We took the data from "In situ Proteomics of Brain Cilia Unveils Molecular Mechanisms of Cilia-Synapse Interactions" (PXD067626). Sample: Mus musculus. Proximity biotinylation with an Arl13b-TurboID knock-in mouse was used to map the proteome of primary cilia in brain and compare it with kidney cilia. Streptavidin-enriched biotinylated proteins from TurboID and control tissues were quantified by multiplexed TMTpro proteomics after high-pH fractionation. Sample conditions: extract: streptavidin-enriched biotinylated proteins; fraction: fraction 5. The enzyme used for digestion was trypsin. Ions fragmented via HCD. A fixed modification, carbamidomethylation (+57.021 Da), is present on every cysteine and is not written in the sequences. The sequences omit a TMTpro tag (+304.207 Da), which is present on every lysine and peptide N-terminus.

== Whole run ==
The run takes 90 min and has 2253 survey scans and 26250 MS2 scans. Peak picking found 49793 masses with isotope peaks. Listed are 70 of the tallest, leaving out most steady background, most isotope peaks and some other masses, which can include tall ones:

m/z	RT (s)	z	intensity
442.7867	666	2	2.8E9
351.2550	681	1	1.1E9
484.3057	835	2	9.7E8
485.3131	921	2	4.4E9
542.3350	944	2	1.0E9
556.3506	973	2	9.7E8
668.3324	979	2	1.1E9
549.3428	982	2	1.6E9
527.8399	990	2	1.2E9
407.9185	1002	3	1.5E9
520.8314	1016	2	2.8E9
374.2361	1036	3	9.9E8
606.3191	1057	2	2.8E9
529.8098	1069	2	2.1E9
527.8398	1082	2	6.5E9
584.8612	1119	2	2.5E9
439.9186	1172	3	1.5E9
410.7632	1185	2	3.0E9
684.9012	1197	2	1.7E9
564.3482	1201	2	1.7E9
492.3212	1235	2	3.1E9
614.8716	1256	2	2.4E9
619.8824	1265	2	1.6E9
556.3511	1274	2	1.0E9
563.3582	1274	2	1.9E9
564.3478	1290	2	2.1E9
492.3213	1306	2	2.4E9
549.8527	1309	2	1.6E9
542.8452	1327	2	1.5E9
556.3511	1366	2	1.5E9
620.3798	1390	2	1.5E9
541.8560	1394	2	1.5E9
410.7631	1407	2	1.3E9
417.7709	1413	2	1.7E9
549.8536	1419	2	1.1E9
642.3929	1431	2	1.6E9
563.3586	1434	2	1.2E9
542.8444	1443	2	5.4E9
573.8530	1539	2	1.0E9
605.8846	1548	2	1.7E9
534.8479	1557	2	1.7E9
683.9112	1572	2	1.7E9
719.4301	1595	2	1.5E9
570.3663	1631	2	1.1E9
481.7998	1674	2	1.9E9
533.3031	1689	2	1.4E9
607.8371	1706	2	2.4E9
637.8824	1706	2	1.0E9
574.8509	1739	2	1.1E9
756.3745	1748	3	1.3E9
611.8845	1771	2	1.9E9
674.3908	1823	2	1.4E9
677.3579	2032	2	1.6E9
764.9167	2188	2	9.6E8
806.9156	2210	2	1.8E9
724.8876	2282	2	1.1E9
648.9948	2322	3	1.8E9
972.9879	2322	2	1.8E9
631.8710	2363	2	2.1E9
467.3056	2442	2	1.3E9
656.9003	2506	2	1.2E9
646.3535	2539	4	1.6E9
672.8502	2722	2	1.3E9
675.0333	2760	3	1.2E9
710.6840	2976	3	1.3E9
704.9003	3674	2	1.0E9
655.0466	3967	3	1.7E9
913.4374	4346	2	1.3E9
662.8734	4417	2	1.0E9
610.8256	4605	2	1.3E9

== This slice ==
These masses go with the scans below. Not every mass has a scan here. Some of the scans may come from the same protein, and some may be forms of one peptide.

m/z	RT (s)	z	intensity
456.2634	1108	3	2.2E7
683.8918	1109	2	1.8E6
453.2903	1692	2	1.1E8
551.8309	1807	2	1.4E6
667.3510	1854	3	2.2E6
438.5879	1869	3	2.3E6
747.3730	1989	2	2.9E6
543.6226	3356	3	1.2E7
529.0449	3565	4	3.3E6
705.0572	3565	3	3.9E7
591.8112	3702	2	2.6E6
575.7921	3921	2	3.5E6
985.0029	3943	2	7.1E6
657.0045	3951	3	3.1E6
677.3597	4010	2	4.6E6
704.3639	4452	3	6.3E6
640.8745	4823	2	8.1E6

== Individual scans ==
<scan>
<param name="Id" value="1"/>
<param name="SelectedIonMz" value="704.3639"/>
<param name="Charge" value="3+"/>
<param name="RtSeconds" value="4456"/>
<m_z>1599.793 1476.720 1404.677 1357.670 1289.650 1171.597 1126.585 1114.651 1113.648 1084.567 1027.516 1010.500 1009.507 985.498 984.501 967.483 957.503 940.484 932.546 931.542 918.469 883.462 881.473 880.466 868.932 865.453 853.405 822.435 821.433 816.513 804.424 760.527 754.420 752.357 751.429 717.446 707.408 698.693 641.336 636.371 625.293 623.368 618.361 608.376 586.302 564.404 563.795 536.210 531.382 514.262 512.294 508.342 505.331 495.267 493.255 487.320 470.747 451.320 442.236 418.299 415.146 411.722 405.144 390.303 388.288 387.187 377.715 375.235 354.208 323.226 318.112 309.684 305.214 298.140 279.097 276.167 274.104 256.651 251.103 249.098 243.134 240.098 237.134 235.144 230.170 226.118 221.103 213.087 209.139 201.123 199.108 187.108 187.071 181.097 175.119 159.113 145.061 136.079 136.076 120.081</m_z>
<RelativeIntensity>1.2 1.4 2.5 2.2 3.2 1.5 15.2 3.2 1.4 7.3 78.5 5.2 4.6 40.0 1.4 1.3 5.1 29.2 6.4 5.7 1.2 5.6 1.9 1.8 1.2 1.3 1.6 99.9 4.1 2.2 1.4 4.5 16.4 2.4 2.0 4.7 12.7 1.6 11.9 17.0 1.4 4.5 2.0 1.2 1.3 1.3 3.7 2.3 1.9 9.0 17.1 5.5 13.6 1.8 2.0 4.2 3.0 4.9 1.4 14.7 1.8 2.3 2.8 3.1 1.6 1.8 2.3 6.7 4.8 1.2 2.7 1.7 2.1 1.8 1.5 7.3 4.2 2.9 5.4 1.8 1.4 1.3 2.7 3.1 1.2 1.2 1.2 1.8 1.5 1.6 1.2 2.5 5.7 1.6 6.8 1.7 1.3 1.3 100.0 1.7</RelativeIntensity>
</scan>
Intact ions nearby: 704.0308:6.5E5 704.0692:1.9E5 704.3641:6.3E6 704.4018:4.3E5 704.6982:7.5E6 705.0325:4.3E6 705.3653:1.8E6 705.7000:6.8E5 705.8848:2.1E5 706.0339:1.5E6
Interpretation: ISMADYVSGELEHVTR
ID confidence: 99%
From: ATP-dependent 6-phosphofructokinase, liver type (Pfkl, P12382)
Interpreted peaks: y1 = 175.12, y2 = 276.17, y3 = 375.24, y4 = 512.29, y4++ = 256.65, y5 = 641.34, y6 = 754.42, y6++ = 377.72, y7 = 883.46, y7++ = 442.24, y8 = 940.48, y8++ = 470.75, y9 = 1027.52, y9++ = 514.26, y10 = 1126.59, y10++ = 563.80, y11 = 1289.65, y12 = 1404.68, b1 = 418.30, b2 = 505.33, b3 = 636.37, b4 = 707.41, b5 = 822.44, b6 = 985.50, b7 = 1084.57, b8 = 1171.60, b10 = 1357.67, b12 = 1599.79, b13++ = 868.93, b14++ = 918.47, y4-NH3 = 495.27, y7-H2O = 865.45, y9-H2O = 1009.51, y9-NH3 = 1010.50, b2-H2O = 487.32, b3-H2O = 618.36, b5-H2O = 804.42, b6-H2O = 967.48, a1 = 390.30, a3 = 608.38, a6 = 957.50, p-NH3+++ = 698.69, internal SG = 145.06, internal VS-CO = 159.11, internal AD = 187.07, internal VS = 187.11, internal VT = 201.12, internal HV-CO = 209.14, internal HV = 237.13, internal EL = 243.13, internal DY-CO = 251.10, internal SGE = 274.10, internal DY = 279.10, internal MAD = 318.11, internal SGEL = 387.19, internal SMAD = 405.14, Imm-Y = 136.08, intact tag = 305.21

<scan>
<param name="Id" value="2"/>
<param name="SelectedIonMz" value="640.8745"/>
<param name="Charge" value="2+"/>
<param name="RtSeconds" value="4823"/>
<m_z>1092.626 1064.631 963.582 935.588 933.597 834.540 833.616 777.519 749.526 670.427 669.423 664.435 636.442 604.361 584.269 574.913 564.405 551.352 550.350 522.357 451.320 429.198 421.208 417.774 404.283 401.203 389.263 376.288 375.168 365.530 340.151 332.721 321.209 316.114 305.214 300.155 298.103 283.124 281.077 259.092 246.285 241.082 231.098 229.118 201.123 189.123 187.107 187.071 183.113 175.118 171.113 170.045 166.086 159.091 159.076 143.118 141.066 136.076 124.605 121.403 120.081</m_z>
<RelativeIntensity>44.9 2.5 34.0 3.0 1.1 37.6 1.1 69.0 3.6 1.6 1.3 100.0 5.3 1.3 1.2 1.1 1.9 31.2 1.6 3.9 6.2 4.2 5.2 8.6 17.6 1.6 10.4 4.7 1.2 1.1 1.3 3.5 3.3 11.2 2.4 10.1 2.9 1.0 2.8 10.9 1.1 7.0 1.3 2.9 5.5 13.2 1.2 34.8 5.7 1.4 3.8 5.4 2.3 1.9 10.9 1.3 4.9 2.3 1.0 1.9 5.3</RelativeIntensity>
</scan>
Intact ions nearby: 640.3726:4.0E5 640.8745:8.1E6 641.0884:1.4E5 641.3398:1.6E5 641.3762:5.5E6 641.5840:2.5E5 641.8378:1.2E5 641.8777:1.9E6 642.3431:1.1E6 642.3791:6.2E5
Interpretation: VFLLGEEVA
ID confidence: 99%
From: Pyruvate dehydrogenase E1 component subunit beta, mitochondrial (Pdhb, Q9D051)
Interpreted peaks: y2 = 189.12, b1 = 404.28, b2 = 551.35, b3 = 664.44, b4 = 777.52, b5 = 834.54, b6 = 963.58, b7 = 1092.63, y2-H2O = 171.11, y3-H2O = 300.16, y4-H2O = 429.20, a1 = 376.29, a3 = 636.44, a4 = 749.53, a6 = 935.59, a7 = 1064.63, internal GE-CO = 159.08, internal GE = 187.07, internal EV-CO = 201.12, internal EV = 229.12, internal EE-CO = 231.10, internal EE-H2O = 241.08, internal EE = 259.09, internal GEE-H2O = 298.10, internal GEE = 316.11, Imm-F = 120.08, intact tag = 305.21

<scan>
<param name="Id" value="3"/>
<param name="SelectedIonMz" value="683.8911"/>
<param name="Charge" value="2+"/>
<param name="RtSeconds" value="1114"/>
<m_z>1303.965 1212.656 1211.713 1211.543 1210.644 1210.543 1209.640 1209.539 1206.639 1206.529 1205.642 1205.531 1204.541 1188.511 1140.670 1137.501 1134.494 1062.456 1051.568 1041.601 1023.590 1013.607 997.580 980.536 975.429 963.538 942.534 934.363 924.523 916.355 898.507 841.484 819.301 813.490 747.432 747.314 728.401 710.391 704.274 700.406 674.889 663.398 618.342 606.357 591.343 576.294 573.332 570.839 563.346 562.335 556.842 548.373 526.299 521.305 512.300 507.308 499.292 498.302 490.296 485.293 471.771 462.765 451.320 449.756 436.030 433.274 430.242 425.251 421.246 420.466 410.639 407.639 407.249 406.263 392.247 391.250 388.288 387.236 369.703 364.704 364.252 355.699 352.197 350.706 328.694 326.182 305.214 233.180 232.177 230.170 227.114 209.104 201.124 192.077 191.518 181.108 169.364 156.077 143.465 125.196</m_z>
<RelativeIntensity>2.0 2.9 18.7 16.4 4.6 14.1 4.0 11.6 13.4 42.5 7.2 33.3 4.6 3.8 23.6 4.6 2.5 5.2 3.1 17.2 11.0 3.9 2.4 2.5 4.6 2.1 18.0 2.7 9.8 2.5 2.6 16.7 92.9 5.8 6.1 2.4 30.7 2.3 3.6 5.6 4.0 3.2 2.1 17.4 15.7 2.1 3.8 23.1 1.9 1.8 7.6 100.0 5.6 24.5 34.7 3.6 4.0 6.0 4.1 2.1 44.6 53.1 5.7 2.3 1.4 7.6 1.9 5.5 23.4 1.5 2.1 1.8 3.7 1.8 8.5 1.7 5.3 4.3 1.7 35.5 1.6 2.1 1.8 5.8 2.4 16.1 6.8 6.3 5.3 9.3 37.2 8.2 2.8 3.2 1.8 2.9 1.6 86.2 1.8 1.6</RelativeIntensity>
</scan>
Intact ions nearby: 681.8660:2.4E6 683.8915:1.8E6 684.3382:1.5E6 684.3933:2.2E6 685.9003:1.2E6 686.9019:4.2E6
Interpretation: QGTHITVVAH
ID confidence: 99%
From: Pyruvate dehydrogenase E1 component subunit beta, mitochondrial (Pdhb, Q9D051)
Interpreted peaks: y1 = 156.08, y2 = 227.11, y3 = 326.18, y4 = 425.25, y5 = 526.30, b1 = 433.27, b2 = 490.30, b3 = 591.34, b4 = 728.40, b5 = 841.48, b5++ = 421.25, b6 = 942.53, b6++ = 471.77, b7 = 1041.60, b7++ = 521.31, b8 = 1140.67, b8++ = 570.84, b9 = 1211.71, b9++ = 606.36, y2-H2O = 209.10, y8-H2O++ = 430.24, b3-H2O = 573.33, b4-H2O = 710.39, b6-H2O = 924.52, b6-H2O++ = 462.77, b7-H2O = 1023.59, b7-H2O++ = 512.30, a3 = 563.35, a4 = 700.41, a5 = 813.49, a7 = 1013.61, p-H2O++ = 674.89, internal TV = 201.12, internal THI = 352.20, intact tag = 305.21

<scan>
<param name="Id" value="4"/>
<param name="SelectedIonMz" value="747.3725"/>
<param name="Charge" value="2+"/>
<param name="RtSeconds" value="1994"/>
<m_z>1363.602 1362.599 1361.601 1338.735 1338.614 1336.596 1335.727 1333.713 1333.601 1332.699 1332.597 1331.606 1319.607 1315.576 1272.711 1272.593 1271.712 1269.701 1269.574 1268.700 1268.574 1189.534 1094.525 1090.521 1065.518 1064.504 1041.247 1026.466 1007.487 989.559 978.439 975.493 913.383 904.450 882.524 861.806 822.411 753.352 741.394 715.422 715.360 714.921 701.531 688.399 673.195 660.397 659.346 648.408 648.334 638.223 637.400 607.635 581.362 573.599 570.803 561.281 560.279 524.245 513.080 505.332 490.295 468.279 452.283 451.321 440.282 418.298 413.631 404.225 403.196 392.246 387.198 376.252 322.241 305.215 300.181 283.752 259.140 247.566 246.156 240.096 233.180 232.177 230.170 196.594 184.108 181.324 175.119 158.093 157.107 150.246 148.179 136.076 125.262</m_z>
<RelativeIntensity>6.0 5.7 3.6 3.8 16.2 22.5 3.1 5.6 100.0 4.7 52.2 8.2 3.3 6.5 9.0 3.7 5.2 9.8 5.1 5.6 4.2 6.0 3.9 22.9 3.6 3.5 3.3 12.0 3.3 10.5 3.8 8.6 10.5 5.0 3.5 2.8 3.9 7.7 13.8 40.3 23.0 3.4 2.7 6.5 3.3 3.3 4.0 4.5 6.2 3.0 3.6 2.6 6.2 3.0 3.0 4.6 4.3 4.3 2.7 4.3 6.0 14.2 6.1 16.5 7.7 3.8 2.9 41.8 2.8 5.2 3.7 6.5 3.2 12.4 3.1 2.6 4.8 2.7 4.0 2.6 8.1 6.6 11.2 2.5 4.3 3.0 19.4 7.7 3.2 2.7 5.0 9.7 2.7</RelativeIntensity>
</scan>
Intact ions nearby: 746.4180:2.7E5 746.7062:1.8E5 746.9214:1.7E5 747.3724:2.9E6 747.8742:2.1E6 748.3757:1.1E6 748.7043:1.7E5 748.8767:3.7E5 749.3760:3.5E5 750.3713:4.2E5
Interpretation: YICYADQTR
ID confidence: 99%
From: 5'-nucleotidase domain-containing protein 3 (Nt5dc3, Q3UHB1)
Interpreted peaks: y1 = 175.12, y3 = 404.23, y6 = 753.35, y7 = 913.38, y8 = 1026.47, b1 = 468.28, b2 = 581.36, b3 = 741.39, b4 = 904.45, b5 = 975.49, b6 = 1090.52, y1-H2O = 157.11, y1-NH3 = 158.09, y2-NH3 = 259.14, y3-NH3 = 387.20, a1 = 440.28, Imm-Y = 136.08, intact tag = 305.22

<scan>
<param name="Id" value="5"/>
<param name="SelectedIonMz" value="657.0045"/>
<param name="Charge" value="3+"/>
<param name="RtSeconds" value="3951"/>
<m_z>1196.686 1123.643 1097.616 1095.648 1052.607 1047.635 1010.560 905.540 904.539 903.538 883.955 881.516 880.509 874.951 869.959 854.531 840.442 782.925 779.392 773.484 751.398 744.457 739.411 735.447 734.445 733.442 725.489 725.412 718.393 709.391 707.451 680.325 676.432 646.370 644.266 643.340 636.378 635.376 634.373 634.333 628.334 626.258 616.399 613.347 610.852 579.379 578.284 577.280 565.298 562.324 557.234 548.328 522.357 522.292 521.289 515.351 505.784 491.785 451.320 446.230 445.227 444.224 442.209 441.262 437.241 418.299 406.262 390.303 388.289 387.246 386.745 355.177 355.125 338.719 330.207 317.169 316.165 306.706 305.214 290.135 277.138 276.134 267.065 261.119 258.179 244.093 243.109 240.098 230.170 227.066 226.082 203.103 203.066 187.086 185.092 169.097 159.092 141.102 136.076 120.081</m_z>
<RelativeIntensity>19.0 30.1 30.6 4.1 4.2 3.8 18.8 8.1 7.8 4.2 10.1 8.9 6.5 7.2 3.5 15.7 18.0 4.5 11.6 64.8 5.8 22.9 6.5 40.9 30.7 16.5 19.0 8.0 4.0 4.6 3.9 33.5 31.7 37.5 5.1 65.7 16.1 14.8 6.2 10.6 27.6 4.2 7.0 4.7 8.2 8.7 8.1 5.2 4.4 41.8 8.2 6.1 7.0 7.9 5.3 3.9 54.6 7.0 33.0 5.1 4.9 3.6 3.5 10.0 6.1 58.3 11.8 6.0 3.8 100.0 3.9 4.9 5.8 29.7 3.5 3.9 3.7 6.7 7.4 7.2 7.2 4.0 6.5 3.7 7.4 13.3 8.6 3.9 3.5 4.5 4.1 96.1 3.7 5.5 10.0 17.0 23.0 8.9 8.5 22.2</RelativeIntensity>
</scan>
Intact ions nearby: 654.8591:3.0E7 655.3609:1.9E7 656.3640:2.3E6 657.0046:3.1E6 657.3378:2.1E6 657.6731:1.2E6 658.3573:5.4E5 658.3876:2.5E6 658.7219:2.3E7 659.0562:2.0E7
Interpretation: TPLQHELPAWSDSPS
ID confidence: 99%
From: 5'-nucleotidase domain-containing protein 3 (Nt5dc3, Q3UHB1)
Interpreted peaks: y2 = 203.10, y3 = 290.14, b1 = 406.26, b3 = 616.40, b4 = 744.46, b5 = 881.52, b5++ = 441.26, b6 = 1010.56, b6++ = 505.78, b7 = 1123.64, b7++ = 562.32, b8++ = 610.85, b9++ = 646.37, b10++ = 739.41, b11++ = 782.93, b12++ = 840.44, b13++ = 883.96, y2-H2O = 185.09, b13-H2O++ = 874.95, a7 = 1095.65, internal PAW = 355.18, internal PAWS = 442.21, internal PAWSD = 557.23, internal PAWSDS = 644.27, internal PLQHEL = 718.39, Imm-W = 159.09, intact tag = 305.21

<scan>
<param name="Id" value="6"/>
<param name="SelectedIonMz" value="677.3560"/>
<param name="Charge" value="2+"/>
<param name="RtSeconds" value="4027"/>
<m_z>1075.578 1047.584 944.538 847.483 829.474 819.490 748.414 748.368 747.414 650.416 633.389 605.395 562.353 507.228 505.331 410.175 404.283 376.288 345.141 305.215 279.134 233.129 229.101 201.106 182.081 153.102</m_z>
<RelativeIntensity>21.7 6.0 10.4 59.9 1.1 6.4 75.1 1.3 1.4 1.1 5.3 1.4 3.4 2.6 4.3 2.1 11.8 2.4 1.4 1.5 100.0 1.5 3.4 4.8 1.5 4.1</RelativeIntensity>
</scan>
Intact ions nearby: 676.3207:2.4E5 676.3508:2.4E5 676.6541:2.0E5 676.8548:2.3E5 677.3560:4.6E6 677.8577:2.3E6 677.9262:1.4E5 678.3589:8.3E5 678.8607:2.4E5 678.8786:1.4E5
Interpretation: VTGADVPMPY
ID confidence: 99%
From: Pyruvate dehydrogenase E1 component subunit beta, mitochondrial (Pdhb, Q9D051)
Interpreted peaks: y1 = 182.08, y2 = 279.13, y3 = 410.18, y4 = 507.23, b1 = 404.28, b2 = 505.33, b3 = 562.35, b4 = 633.39, b5 = 748.41, b6 = 847.48, b7 = 944.54, b8 = 1075.58, b6-H2O = 829.47, a1 = 376.29, a4 = 605.40, a6 = 819.49, a8 = 1047.58, internal PM-CO = 201.11, internal PM = 229.10, internal TGAD = 345.14, intact tag = 305.22

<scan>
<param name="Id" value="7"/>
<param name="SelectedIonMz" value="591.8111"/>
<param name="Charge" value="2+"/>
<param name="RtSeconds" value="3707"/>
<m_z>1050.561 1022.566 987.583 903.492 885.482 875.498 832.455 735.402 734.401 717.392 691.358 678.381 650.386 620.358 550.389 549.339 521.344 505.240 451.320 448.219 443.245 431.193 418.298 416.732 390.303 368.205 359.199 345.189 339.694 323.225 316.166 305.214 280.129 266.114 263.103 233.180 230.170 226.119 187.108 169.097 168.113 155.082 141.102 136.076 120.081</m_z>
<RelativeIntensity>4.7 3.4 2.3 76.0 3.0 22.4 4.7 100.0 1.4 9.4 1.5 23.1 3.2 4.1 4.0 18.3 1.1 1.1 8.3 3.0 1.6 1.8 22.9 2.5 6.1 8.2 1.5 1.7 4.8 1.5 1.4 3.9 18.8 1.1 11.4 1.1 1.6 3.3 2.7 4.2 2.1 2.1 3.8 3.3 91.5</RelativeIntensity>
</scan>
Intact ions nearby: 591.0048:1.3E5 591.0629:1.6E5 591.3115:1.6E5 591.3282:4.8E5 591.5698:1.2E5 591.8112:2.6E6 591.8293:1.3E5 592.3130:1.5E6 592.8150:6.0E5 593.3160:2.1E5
Interpretation: IMEGPAFN
ID confidence: 99%
From: Pyruvate dehydrogenase E1 component subunit beta, mitochondrial (Pdhb, Q9D051)
Interpreted peaks: y2 = 280.13, y4 = 448.22, y5 = 505.24, b1 = 418.30, b2 = 549.34, b3 = 678.38, b4 = 735.40, b5 = 832.46, b6 = 903.49, b7 = 1050.56, y2-NH3 = 263.10, y4-NH3 = 431.19, b4-H2O = 717.39, b6-H2O = 885.48, a1 = 390.30, a2 = 521.34, a3 = 650.39, a6 = 875.50, a7 = 1022.57, internal PA-CO = 141.10, internal GP = 155.08, internal PA = 169.10, internal GPA = 226.12, internal PAF = 316.17, Imm-F = 120.08, intact tag = 305.21

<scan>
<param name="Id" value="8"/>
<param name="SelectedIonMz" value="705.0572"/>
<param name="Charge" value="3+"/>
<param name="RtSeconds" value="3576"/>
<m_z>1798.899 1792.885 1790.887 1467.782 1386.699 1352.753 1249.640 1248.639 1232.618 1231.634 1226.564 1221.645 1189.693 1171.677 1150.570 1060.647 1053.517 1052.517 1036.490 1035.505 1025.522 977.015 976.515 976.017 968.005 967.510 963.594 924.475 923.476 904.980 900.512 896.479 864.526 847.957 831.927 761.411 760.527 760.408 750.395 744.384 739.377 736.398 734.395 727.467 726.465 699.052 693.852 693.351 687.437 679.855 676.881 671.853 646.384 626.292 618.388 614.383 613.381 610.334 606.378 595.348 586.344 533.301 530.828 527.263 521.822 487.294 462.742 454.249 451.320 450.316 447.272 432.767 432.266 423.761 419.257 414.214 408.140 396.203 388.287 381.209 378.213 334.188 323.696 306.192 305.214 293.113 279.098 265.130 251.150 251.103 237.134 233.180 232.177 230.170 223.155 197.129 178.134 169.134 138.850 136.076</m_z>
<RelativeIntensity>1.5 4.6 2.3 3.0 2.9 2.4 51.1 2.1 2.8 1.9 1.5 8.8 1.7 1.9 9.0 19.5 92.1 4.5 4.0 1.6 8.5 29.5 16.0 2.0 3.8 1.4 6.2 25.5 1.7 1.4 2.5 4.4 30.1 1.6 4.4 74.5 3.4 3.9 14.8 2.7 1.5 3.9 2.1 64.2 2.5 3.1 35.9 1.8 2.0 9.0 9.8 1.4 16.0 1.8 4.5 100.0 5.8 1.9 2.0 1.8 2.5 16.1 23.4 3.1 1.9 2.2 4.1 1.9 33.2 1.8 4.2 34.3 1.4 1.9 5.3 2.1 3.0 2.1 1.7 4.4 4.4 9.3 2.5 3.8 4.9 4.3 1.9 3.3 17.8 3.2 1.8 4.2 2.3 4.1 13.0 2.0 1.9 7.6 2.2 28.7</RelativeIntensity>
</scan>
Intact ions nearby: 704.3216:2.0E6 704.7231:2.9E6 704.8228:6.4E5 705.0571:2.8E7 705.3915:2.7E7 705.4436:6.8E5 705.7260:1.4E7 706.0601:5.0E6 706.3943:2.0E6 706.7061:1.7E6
Interpretation: NNIDYEPVHLYK
ID confidence: 99%
From: 5'-nucleotidase domain-containing protein 3 (Nt5dc3, Q3UHB1)
Interpreted peaks: y1 = 451.32, y2 = 614.38, y3 = 727.47, y4 = 864.53, y4++ = 432.77, y5 = 963.59, y6 = 1060.65, y6++ = 530.83, y7 = 1189.69, y7++ = 595.35, y8 = 1352.75, y8++ = 676.88, y9 = 1467.78, y9++ = 734.40, y11++ = 847.96, b1 = 419.26, b2 = 533.30, b3 = 646.38, b4 = 761.41, b5 = 924.48, b6 = 1053.52, b7 = 1150.57, b8 = 1249.64, b9 = 1386.70, b9++ = 693.85, b10++ = 750.40, b11++ = 831.93, y7-H2O = 1171.68, y7-H2O++ = 586.34, b4-NH3 = 744.38, b6-H2O = 1035.51, b6-NH3 = 1036.49, b8-H2O = 1231.63, b8-NH3 = 1232.62, a3 = 618.39, a5 = 896.48, a6 = 1025.52, a8 = 1221.65, p-H2O+++ = 699.05, internal PV-CO = 169.13, internal PV = 197.13, internal HL-CO = 223.16, internal VH = 237.13, internal DY-CO = 251.10, internal HL = 251.15, internal DY = 279.10, internal YE = 293.11, internal PVH = 334.19, internal DYE = 408.14, internal HLY = 414.21, internal PVHL = 447.27, internal PVHLY = 610.33, Imm-Y = 136.08, intact tag = 305.21

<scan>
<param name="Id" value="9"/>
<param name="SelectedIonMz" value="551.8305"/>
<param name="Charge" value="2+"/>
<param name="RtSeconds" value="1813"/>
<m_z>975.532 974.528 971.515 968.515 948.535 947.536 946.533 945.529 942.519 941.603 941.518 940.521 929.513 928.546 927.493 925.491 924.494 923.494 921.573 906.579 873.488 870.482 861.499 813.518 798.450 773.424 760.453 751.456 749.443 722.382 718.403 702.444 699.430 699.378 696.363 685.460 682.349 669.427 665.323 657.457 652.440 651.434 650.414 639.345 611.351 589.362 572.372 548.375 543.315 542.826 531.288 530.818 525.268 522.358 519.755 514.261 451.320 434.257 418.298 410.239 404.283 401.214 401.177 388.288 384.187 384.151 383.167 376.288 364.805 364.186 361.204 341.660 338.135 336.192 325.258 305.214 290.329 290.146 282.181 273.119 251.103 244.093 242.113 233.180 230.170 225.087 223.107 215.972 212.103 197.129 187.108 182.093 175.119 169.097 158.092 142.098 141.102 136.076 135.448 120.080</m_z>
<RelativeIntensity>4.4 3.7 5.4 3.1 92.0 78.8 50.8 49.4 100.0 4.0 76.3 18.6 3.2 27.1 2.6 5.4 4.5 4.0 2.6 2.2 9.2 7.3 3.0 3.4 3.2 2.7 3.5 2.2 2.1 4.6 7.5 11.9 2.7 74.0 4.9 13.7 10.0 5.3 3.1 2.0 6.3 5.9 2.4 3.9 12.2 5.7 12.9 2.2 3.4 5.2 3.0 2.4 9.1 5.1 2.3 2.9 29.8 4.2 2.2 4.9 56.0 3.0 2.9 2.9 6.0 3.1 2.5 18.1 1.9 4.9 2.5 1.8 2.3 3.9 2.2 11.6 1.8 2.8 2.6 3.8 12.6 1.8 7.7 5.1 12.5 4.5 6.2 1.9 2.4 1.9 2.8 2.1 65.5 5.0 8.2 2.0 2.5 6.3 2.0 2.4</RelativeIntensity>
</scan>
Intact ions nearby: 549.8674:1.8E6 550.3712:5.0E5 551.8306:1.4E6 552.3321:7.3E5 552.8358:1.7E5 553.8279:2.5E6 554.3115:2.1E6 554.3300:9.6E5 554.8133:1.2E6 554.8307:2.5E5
Interpretation: VPALQDR
ID confidence: 85%
From: SHC-transforming protein 3 (Shc3, Q61120)
Interpreted peaks: y1 = 175.12, y2 = 290.15, y4 = 531.29, y6 = 699.38, b1 = 404.28, b3 = 572.37, b4 = 685.46, b5 = 813.52, b6 = 928.55, y1-NH3 = 158.09, y2-NH3 = 273.12, y3-NH3 = 401.18, y4-NH3 = 514.26, y6-NH3 = 682.35, a1 = 376.29, a4 = 657.46, p-H2O++ = 542.83, p-NH3++ = 543.32, internal PAL = 282.18, internal PALQ = 410.24, internal PALQD = 525.27, intact tag = 305.21

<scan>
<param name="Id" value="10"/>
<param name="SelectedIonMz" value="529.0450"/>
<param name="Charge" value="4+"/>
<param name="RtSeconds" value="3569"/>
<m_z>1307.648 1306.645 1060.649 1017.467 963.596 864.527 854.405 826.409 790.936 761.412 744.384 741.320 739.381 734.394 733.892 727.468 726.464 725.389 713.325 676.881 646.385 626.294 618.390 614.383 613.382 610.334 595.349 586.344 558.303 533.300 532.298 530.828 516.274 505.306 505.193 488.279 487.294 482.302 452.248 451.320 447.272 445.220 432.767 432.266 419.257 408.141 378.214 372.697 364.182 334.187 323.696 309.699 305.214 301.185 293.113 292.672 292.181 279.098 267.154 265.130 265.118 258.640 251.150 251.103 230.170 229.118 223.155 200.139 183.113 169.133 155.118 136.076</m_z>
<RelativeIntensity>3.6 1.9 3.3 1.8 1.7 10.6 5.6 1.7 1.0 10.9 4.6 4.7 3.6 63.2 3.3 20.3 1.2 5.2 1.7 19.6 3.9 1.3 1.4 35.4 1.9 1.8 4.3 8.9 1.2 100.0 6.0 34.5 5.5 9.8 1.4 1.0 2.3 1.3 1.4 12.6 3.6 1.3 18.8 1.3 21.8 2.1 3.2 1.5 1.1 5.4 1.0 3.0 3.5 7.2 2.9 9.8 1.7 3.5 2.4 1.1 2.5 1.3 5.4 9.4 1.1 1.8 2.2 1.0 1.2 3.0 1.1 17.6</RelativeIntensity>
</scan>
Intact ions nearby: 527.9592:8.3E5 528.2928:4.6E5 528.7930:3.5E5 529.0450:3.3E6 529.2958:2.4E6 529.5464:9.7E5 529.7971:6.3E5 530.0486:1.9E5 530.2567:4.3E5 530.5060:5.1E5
Same neutral mass as scan 8, at another charge and at about the same time. Recurring here: that scan's y4, y4++, y5, y6, y6++, y7++, y8++ and y9++.
Interpretation: NNIDYEPVHLYK
ID confidence: 99%
From: 5'-nucleotidase domain-containing protein 3 (Nt5dc3, Q3UHB1)
Interpreted peaks: y1 = 451.32, y2 = 614.38, y3 = 727.47, y4 = 864.53, y4++ = 432.77, y5 = 963.60, y5++ = 482.30, y6 = 1060.65, y6++ = 530.83, y7++ = 595.35, y8++ = 676.88, y9++ = 734.39, y10++ = 790.94, b1 = 419.26, b2 = 533.30, b3 = 646.39, b4 = 761.41, y7-H2O++ = 586.34, y9-H2O++ = 725.39, b2-NH3 = 516.27, b4-NH3 = 744.38, a2 = 505.31, a3 = 618.39, internal HL-CO = 223.16, internal ID = 229.12, internal DY-CO = 251.10, internal HL = 251.15, internal YE-CO = 265.12, internal DY = 279.10, internal YE = 293.11, internal PVH = 334.19, internal DYE = 408.14, internal PVHL = 447.27, internal DYEP = 505.19, internal PVHLY = 610.33, Imm-Y = 136.08, intact tag = 305.21

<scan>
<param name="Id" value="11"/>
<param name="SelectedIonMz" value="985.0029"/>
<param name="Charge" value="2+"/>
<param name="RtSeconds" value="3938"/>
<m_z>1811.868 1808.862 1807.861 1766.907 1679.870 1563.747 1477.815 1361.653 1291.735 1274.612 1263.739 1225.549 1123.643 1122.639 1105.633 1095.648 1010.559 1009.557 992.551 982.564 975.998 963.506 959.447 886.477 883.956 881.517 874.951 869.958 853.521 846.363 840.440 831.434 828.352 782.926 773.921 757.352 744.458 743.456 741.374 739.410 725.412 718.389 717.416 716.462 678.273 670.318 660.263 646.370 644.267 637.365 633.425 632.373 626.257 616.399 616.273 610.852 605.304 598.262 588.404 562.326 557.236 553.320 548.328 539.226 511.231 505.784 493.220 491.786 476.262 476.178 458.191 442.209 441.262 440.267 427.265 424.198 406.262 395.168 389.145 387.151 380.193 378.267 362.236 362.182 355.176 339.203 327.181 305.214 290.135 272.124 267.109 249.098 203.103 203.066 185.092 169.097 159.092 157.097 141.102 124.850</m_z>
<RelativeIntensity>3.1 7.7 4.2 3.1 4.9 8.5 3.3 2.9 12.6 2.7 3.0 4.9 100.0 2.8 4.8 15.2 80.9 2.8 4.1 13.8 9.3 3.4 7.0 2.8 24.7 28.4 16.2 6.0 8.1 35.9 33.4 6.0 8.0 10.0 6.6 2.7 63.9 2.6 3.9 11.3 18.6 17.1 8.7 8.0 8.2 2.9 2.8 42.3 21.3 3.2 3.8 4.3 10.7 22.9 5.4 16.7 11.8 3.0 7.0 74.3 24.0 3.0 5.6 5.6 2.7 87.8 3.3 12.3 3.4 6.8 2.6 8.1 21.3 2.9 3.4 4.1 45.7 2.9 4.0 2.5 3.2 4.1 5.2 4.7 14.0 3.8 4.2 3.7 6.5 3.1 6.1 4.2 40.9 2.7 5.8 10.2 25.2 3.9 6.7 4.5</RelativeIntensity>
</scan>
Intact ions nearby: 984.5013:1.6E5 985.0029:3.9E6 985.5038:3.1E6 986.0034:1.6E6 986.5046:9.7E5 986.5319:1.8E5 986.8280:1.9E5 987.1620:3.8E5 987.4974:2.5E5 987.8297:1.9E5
The same neutral mass as scan 5, at another charge and at about the same time. Recurring here: that scan's b8++, b9++, b10++, b11++, b12++, b13++, y2 and y3.
Interpretation: TPLQHELPAWSDSPS
ID confidence: 99%
From: 5'-nucleotidase domain-containing protein 3 (Nt5dc3, Q3UHB1)
Interpreted peaks: y2 = 203.10, y3 = 290.14, y6 = 678.27, y8 = 846.36, y9 = 959.45, y11 = 1225.55, y14 = 1563.75, b1 = 406.26, b3 = 616.40, b4 = 744.46, b5 = 881.52, b6 = 1010.56, b7 = 1123.64, b7++ = 562.33, b8++ = 610.85, b9 = 1291.74, b9++ = 646.37, b10 = 1477.82, b10++ = 739.41, b11++ = 782.93, b12 = 1679.87, b12++ = 840.44, b13 = 1766.91, b13++ = 883.96, y2-H2O = 185.09, y3-H2O = 272.12, y4-H2O = 387.15, y6-H2O = 660.26, y8-H2O = 828.35, b6-H2O = 992.55, b7-H2O = 1105.63, b7-H2O++ = 553.32, b9-H2O++ = 637.37, b11-H2O++ = 773.92, b12-H2O++ = 831.43, b13-H2O++ = 874.95, a1 = 378.27, a3 = 588.40, a4 = 716.46, a5 = 853.52, a6 = 982.56, a7 = 1095.65, a9 = 1263.74, p-H2O++ = 976.00, internal PA-CO = 141.10, internal PA = 169.10, internal SD = 203.07, internal HE-H2O = 249.10, internal HE = 267.11, internal PLQ = 339.20, internal PAW = 355.18, internal HEL-H2O = 362.18, internal HEL = 380.19, internal WSD = 389.15, internal QHE = 395.17, internal PAWS = 442.21, internal WSDS = 476.18, internal PLQH = 476.26, internal PAWSD = 557.24, internal PLQHE = 605.30, internal PAWSDS = 644.27, internal PLQHEL = 718.39, Imm-W = 159.09, intact tag = 305.21

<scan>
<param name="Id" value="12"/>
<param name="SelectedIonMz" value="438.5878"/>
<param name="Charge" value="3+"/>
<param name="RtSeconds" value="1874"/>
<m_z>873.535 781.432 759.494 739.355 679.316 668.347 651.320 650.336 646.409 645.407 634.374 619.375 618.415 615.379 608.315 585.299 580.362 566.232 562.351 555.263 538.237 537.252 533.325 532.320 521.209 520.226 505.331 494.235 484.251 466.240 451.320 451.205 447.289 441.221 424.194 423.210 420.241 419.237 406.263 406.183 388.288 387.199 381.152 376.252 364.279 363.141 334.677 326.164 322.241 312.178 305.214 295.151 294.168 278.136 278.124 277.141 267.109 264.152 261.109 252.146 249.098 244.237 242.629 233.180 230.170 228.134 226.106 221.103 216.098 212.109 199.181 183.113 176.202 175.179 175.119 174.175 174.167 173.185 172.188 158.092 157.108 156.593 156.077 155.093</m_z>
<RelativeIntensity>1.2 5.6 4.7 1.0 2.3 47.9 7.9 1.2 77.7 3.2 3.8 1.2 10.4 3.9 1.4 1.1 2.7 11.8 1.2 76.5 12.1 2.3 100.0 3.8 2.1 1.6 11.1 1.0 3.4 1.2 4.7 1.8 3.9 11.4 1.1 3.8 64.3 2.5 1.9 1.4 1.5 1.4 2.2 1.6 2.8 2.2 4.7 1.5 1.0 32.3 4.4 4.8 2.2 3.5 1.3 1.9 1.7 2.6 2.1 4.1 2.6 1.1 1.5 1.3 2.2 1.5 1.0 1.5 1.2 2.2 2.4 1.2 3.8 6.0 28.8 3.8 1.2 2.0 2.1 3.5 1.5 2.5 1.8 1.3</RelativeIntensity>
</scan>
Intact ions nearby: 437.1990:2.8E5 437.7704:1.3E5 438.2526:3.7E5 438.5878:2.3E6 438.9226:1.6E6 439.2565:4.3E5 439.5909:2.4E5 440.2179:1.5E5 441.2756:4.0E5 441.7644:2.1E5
Interpretation: DLLINEHR
ID confidence: 99%
From: 5'-nucleotidase domain-containing protein 3 (Nt5dc3, Q3UHB1)
Interpreted peaks: y1 = 175.12, y2 = 312.18, y2++ = 156.59, y3 = 441.22, y4 = 555.26, y4++ = 278.14, y5 = 668.35, y5++ = 334.68, y6 = 781.43, b1 = 420.24, b2 = 533.33, b3 = 646.41, b4 = 759.49, b5 = 873.54, y1-H2O = 157.11, y1-NH3 = 158.09, y2-H2O = 294.17, y2-NH3 = 295.15, y3-H2O = 423.21, y3-NH3 = 424.19, y3-H2O++ = 212.11, y4-H2O = 537.25, y4-NH3 = 538.24, y5-H2O = 650.34, y5-NH3 = 651.32, y5-NH3++ = 326.16, a2 = 505.33, a3 = 618.42, internal IN = 228.13, internal EH-H2O = 249.10, internal EH = 267.11, internal NEH-H2O = 363.14, internal NEH = 381.15, internal INEH = 494.24, intact tag = 305.21

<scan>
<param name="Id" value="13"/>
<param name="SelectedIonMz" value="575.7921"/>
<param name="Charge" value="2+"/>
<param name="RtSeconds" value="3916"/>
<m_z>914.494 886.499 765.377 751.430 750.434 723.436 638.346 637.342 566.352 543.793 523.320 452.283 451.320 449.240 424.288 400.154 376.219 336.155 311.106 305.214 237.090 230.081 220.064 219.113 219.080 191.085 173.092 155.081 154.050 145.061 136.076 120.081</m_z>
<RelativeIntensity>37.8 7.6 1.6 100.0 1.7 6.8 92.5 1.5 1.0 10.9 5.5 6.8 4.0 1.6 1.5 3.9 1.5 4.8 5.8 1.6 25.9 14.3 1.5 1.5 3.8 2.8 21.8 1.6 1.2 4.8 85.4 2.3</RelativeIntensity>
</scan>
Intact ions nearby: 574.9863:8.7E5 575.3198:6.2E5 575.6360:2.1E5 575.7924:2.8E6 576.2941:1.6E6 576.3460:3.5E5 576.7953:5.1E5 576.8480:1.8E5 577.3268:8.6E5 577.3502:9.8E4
Interpretation: FADIYM[+15.9949]A
ID confidence: 99%
From: 5'-nucleotidase domain-containing protein 3 (Nt5dc3, Q3UHB1)
Interpreted peaks: y2 = 237.09, y3 = 400.15, b1 = 452.28, b2 = 523.32, b3 = 638.35, b4 = 751.43, b5 = 914.49, y2-CH4SO = 173.09, y2-H2O = 219.08, y3-CH4SO = 336.16, y4-CH4SO = 449.24, a1 = 424.29, a4 = 723.44, a5 = 886.50, p-CH4SO++ = 543.79, internal YM[+15.9949] = 311.11, Imm-F = 120.08, Imm-Y = 136.08, intact tag = 305.21

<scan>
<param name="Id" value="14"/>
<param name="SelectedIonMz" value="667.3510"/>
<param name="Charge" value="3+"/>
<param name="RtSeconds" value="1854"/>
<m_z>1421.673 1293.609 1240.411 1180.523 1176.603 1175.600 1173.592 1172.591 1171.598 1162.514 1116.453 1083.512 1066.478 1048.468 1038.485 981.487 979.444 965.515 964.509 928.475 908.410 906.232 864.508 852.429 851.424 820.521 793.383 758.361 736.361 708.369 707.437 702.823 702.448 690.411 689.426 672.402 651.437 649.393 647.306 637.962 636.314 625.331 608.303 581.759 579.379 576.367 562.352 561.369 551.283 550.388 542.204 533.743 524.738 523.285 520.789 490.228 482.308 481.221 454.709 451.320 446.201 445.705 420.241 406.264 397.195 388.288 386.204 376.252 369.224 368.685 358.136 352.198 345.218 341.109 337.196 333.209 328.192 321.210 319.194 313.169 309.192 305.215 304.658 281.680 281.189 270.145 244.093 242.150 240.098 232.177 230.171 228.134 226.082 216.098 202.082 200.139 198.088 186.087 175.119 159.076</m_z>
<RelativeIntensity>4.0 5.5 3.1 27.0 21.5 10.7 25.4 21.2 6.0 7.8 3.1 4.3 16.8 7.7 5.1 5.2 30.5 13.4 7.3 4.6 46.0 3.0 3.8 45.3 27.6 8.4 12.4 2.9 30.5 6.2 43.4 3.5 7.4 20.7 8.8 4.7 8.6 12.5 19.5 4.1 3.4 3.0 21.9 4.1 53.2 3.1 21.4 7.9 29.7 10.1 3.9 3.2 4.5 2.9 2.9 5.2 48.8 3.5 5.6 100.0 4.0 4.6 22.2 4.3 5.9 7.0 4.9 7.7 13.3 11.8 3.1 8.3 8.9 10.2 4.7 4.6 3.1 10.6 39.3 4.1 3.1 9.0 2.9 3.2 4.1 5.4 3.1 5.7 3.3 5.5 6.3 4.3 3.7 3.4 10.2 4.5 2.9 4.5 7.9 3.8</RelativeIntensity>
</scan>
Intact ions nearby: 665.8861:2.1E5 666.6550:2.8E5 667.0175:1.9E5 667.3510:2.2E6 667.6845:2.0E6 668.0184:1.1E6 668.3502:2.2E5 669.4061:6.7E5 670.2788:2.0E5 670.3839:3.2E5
Interpretation: DMGQGDASNLQQK
ID confidence: 99%
From: Large neutral amino acids transporter small subunit 1 (Slc7a5, Q9Z127)
Interpreted peaks: y1 = 451.32, y2 = 579.38, y3 = 707.44, y4 = 820.52, b1 = 420.24, b2 = 551.28, b3 = 608.30, b4 = 736.36, b5 = 793.38, b6 = 908.41, b7 = 979.44, b8 = 1066.48, b9 = 1180.52, b10 = 1293.61, b11 = 1421.67, y2-H2O = 561.37, y2-NH3 = 562.35, y2-NH3++ = 281.68, y3-H2O = 689.43, y3-NH3 = 690.41, b8-H2O = 1048.47, b9-H2O = 1162.51, a2 = 523.29, a4 = 708.37, a8 = 1038.49, internal AS = 159.08, internal GQ = 186.09, internal NL-CO = 200.14, internal SN = 202.08, internal NL = 228.13, internal LQ = 242.15, internal GDA = 244.09, internal GQGD = 358.14, internal ASNL = 386.20, intact tag = 305.22
Probable second peptide in the scan: TAVCDIPPR, 2+, precursor 666.87. Ions: y1 = 175.12, y3 = 369.22, y4 = 482.31, b3 = 576.37, b5 = 851.42, b6 = 964.51

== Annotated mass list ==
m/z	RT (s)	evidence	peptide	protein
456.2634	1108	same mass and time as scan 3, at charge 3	QGTHITVVAH	Pdhb
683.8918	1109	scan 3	QGTHITVVAH	Pdhb
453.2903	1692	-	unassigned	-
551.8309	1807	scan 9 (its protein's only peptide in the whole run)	VPALQDR	Shc3 (rests on one peptide)
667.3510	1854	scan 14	DMGQGDASNLQQK	Slc7a5
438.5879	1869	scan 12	DLLINEHR	Nt5dc3
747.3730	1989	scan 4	YICYADQTR	Nt5dc3
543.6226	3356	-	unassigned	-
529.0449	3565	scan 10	NNIDYEPVHLYK	Nt5dc3
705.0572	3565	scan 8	NNIDYEPVHLYK	Nt5dc3
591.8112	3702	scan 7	IMEGPAFN	Pdhb
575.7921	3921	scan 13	FADIYM[+15.9949]A	Nt5dc3
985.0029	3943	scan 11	TPLQHELPAWSDSPS	Nt5dc3
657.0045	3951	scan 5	TPLQHELPAWSDSPS	Nt5dc3
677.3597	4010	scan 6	VTGADVPMPY	Pdhb
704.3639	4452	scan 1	ISMADYVSGELEHVTR	Pfkl
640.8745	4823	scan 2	VFLLGEEVA	Pdhb

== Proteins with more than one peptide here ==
- Scans 2, 3, 6 and 7: 4 peptides of Pyruvate dehydrogenase E1 component subunit beta, mitochondrial (Pdhb, Q9D051). These scans cover residues 53-61, 233-242, 309-316 and 325-334 of its 359 residues.
- Scans 4, 5, 8, 10, 11, 12 and 13: 5 peptides of 5'-nucleotidase domain-containing protein 3 (Nt5dc3, Q3UHB1). These scans cover residues 122-129, 235-246, 272-280, 494-500 and 519-533 of its 546 residues.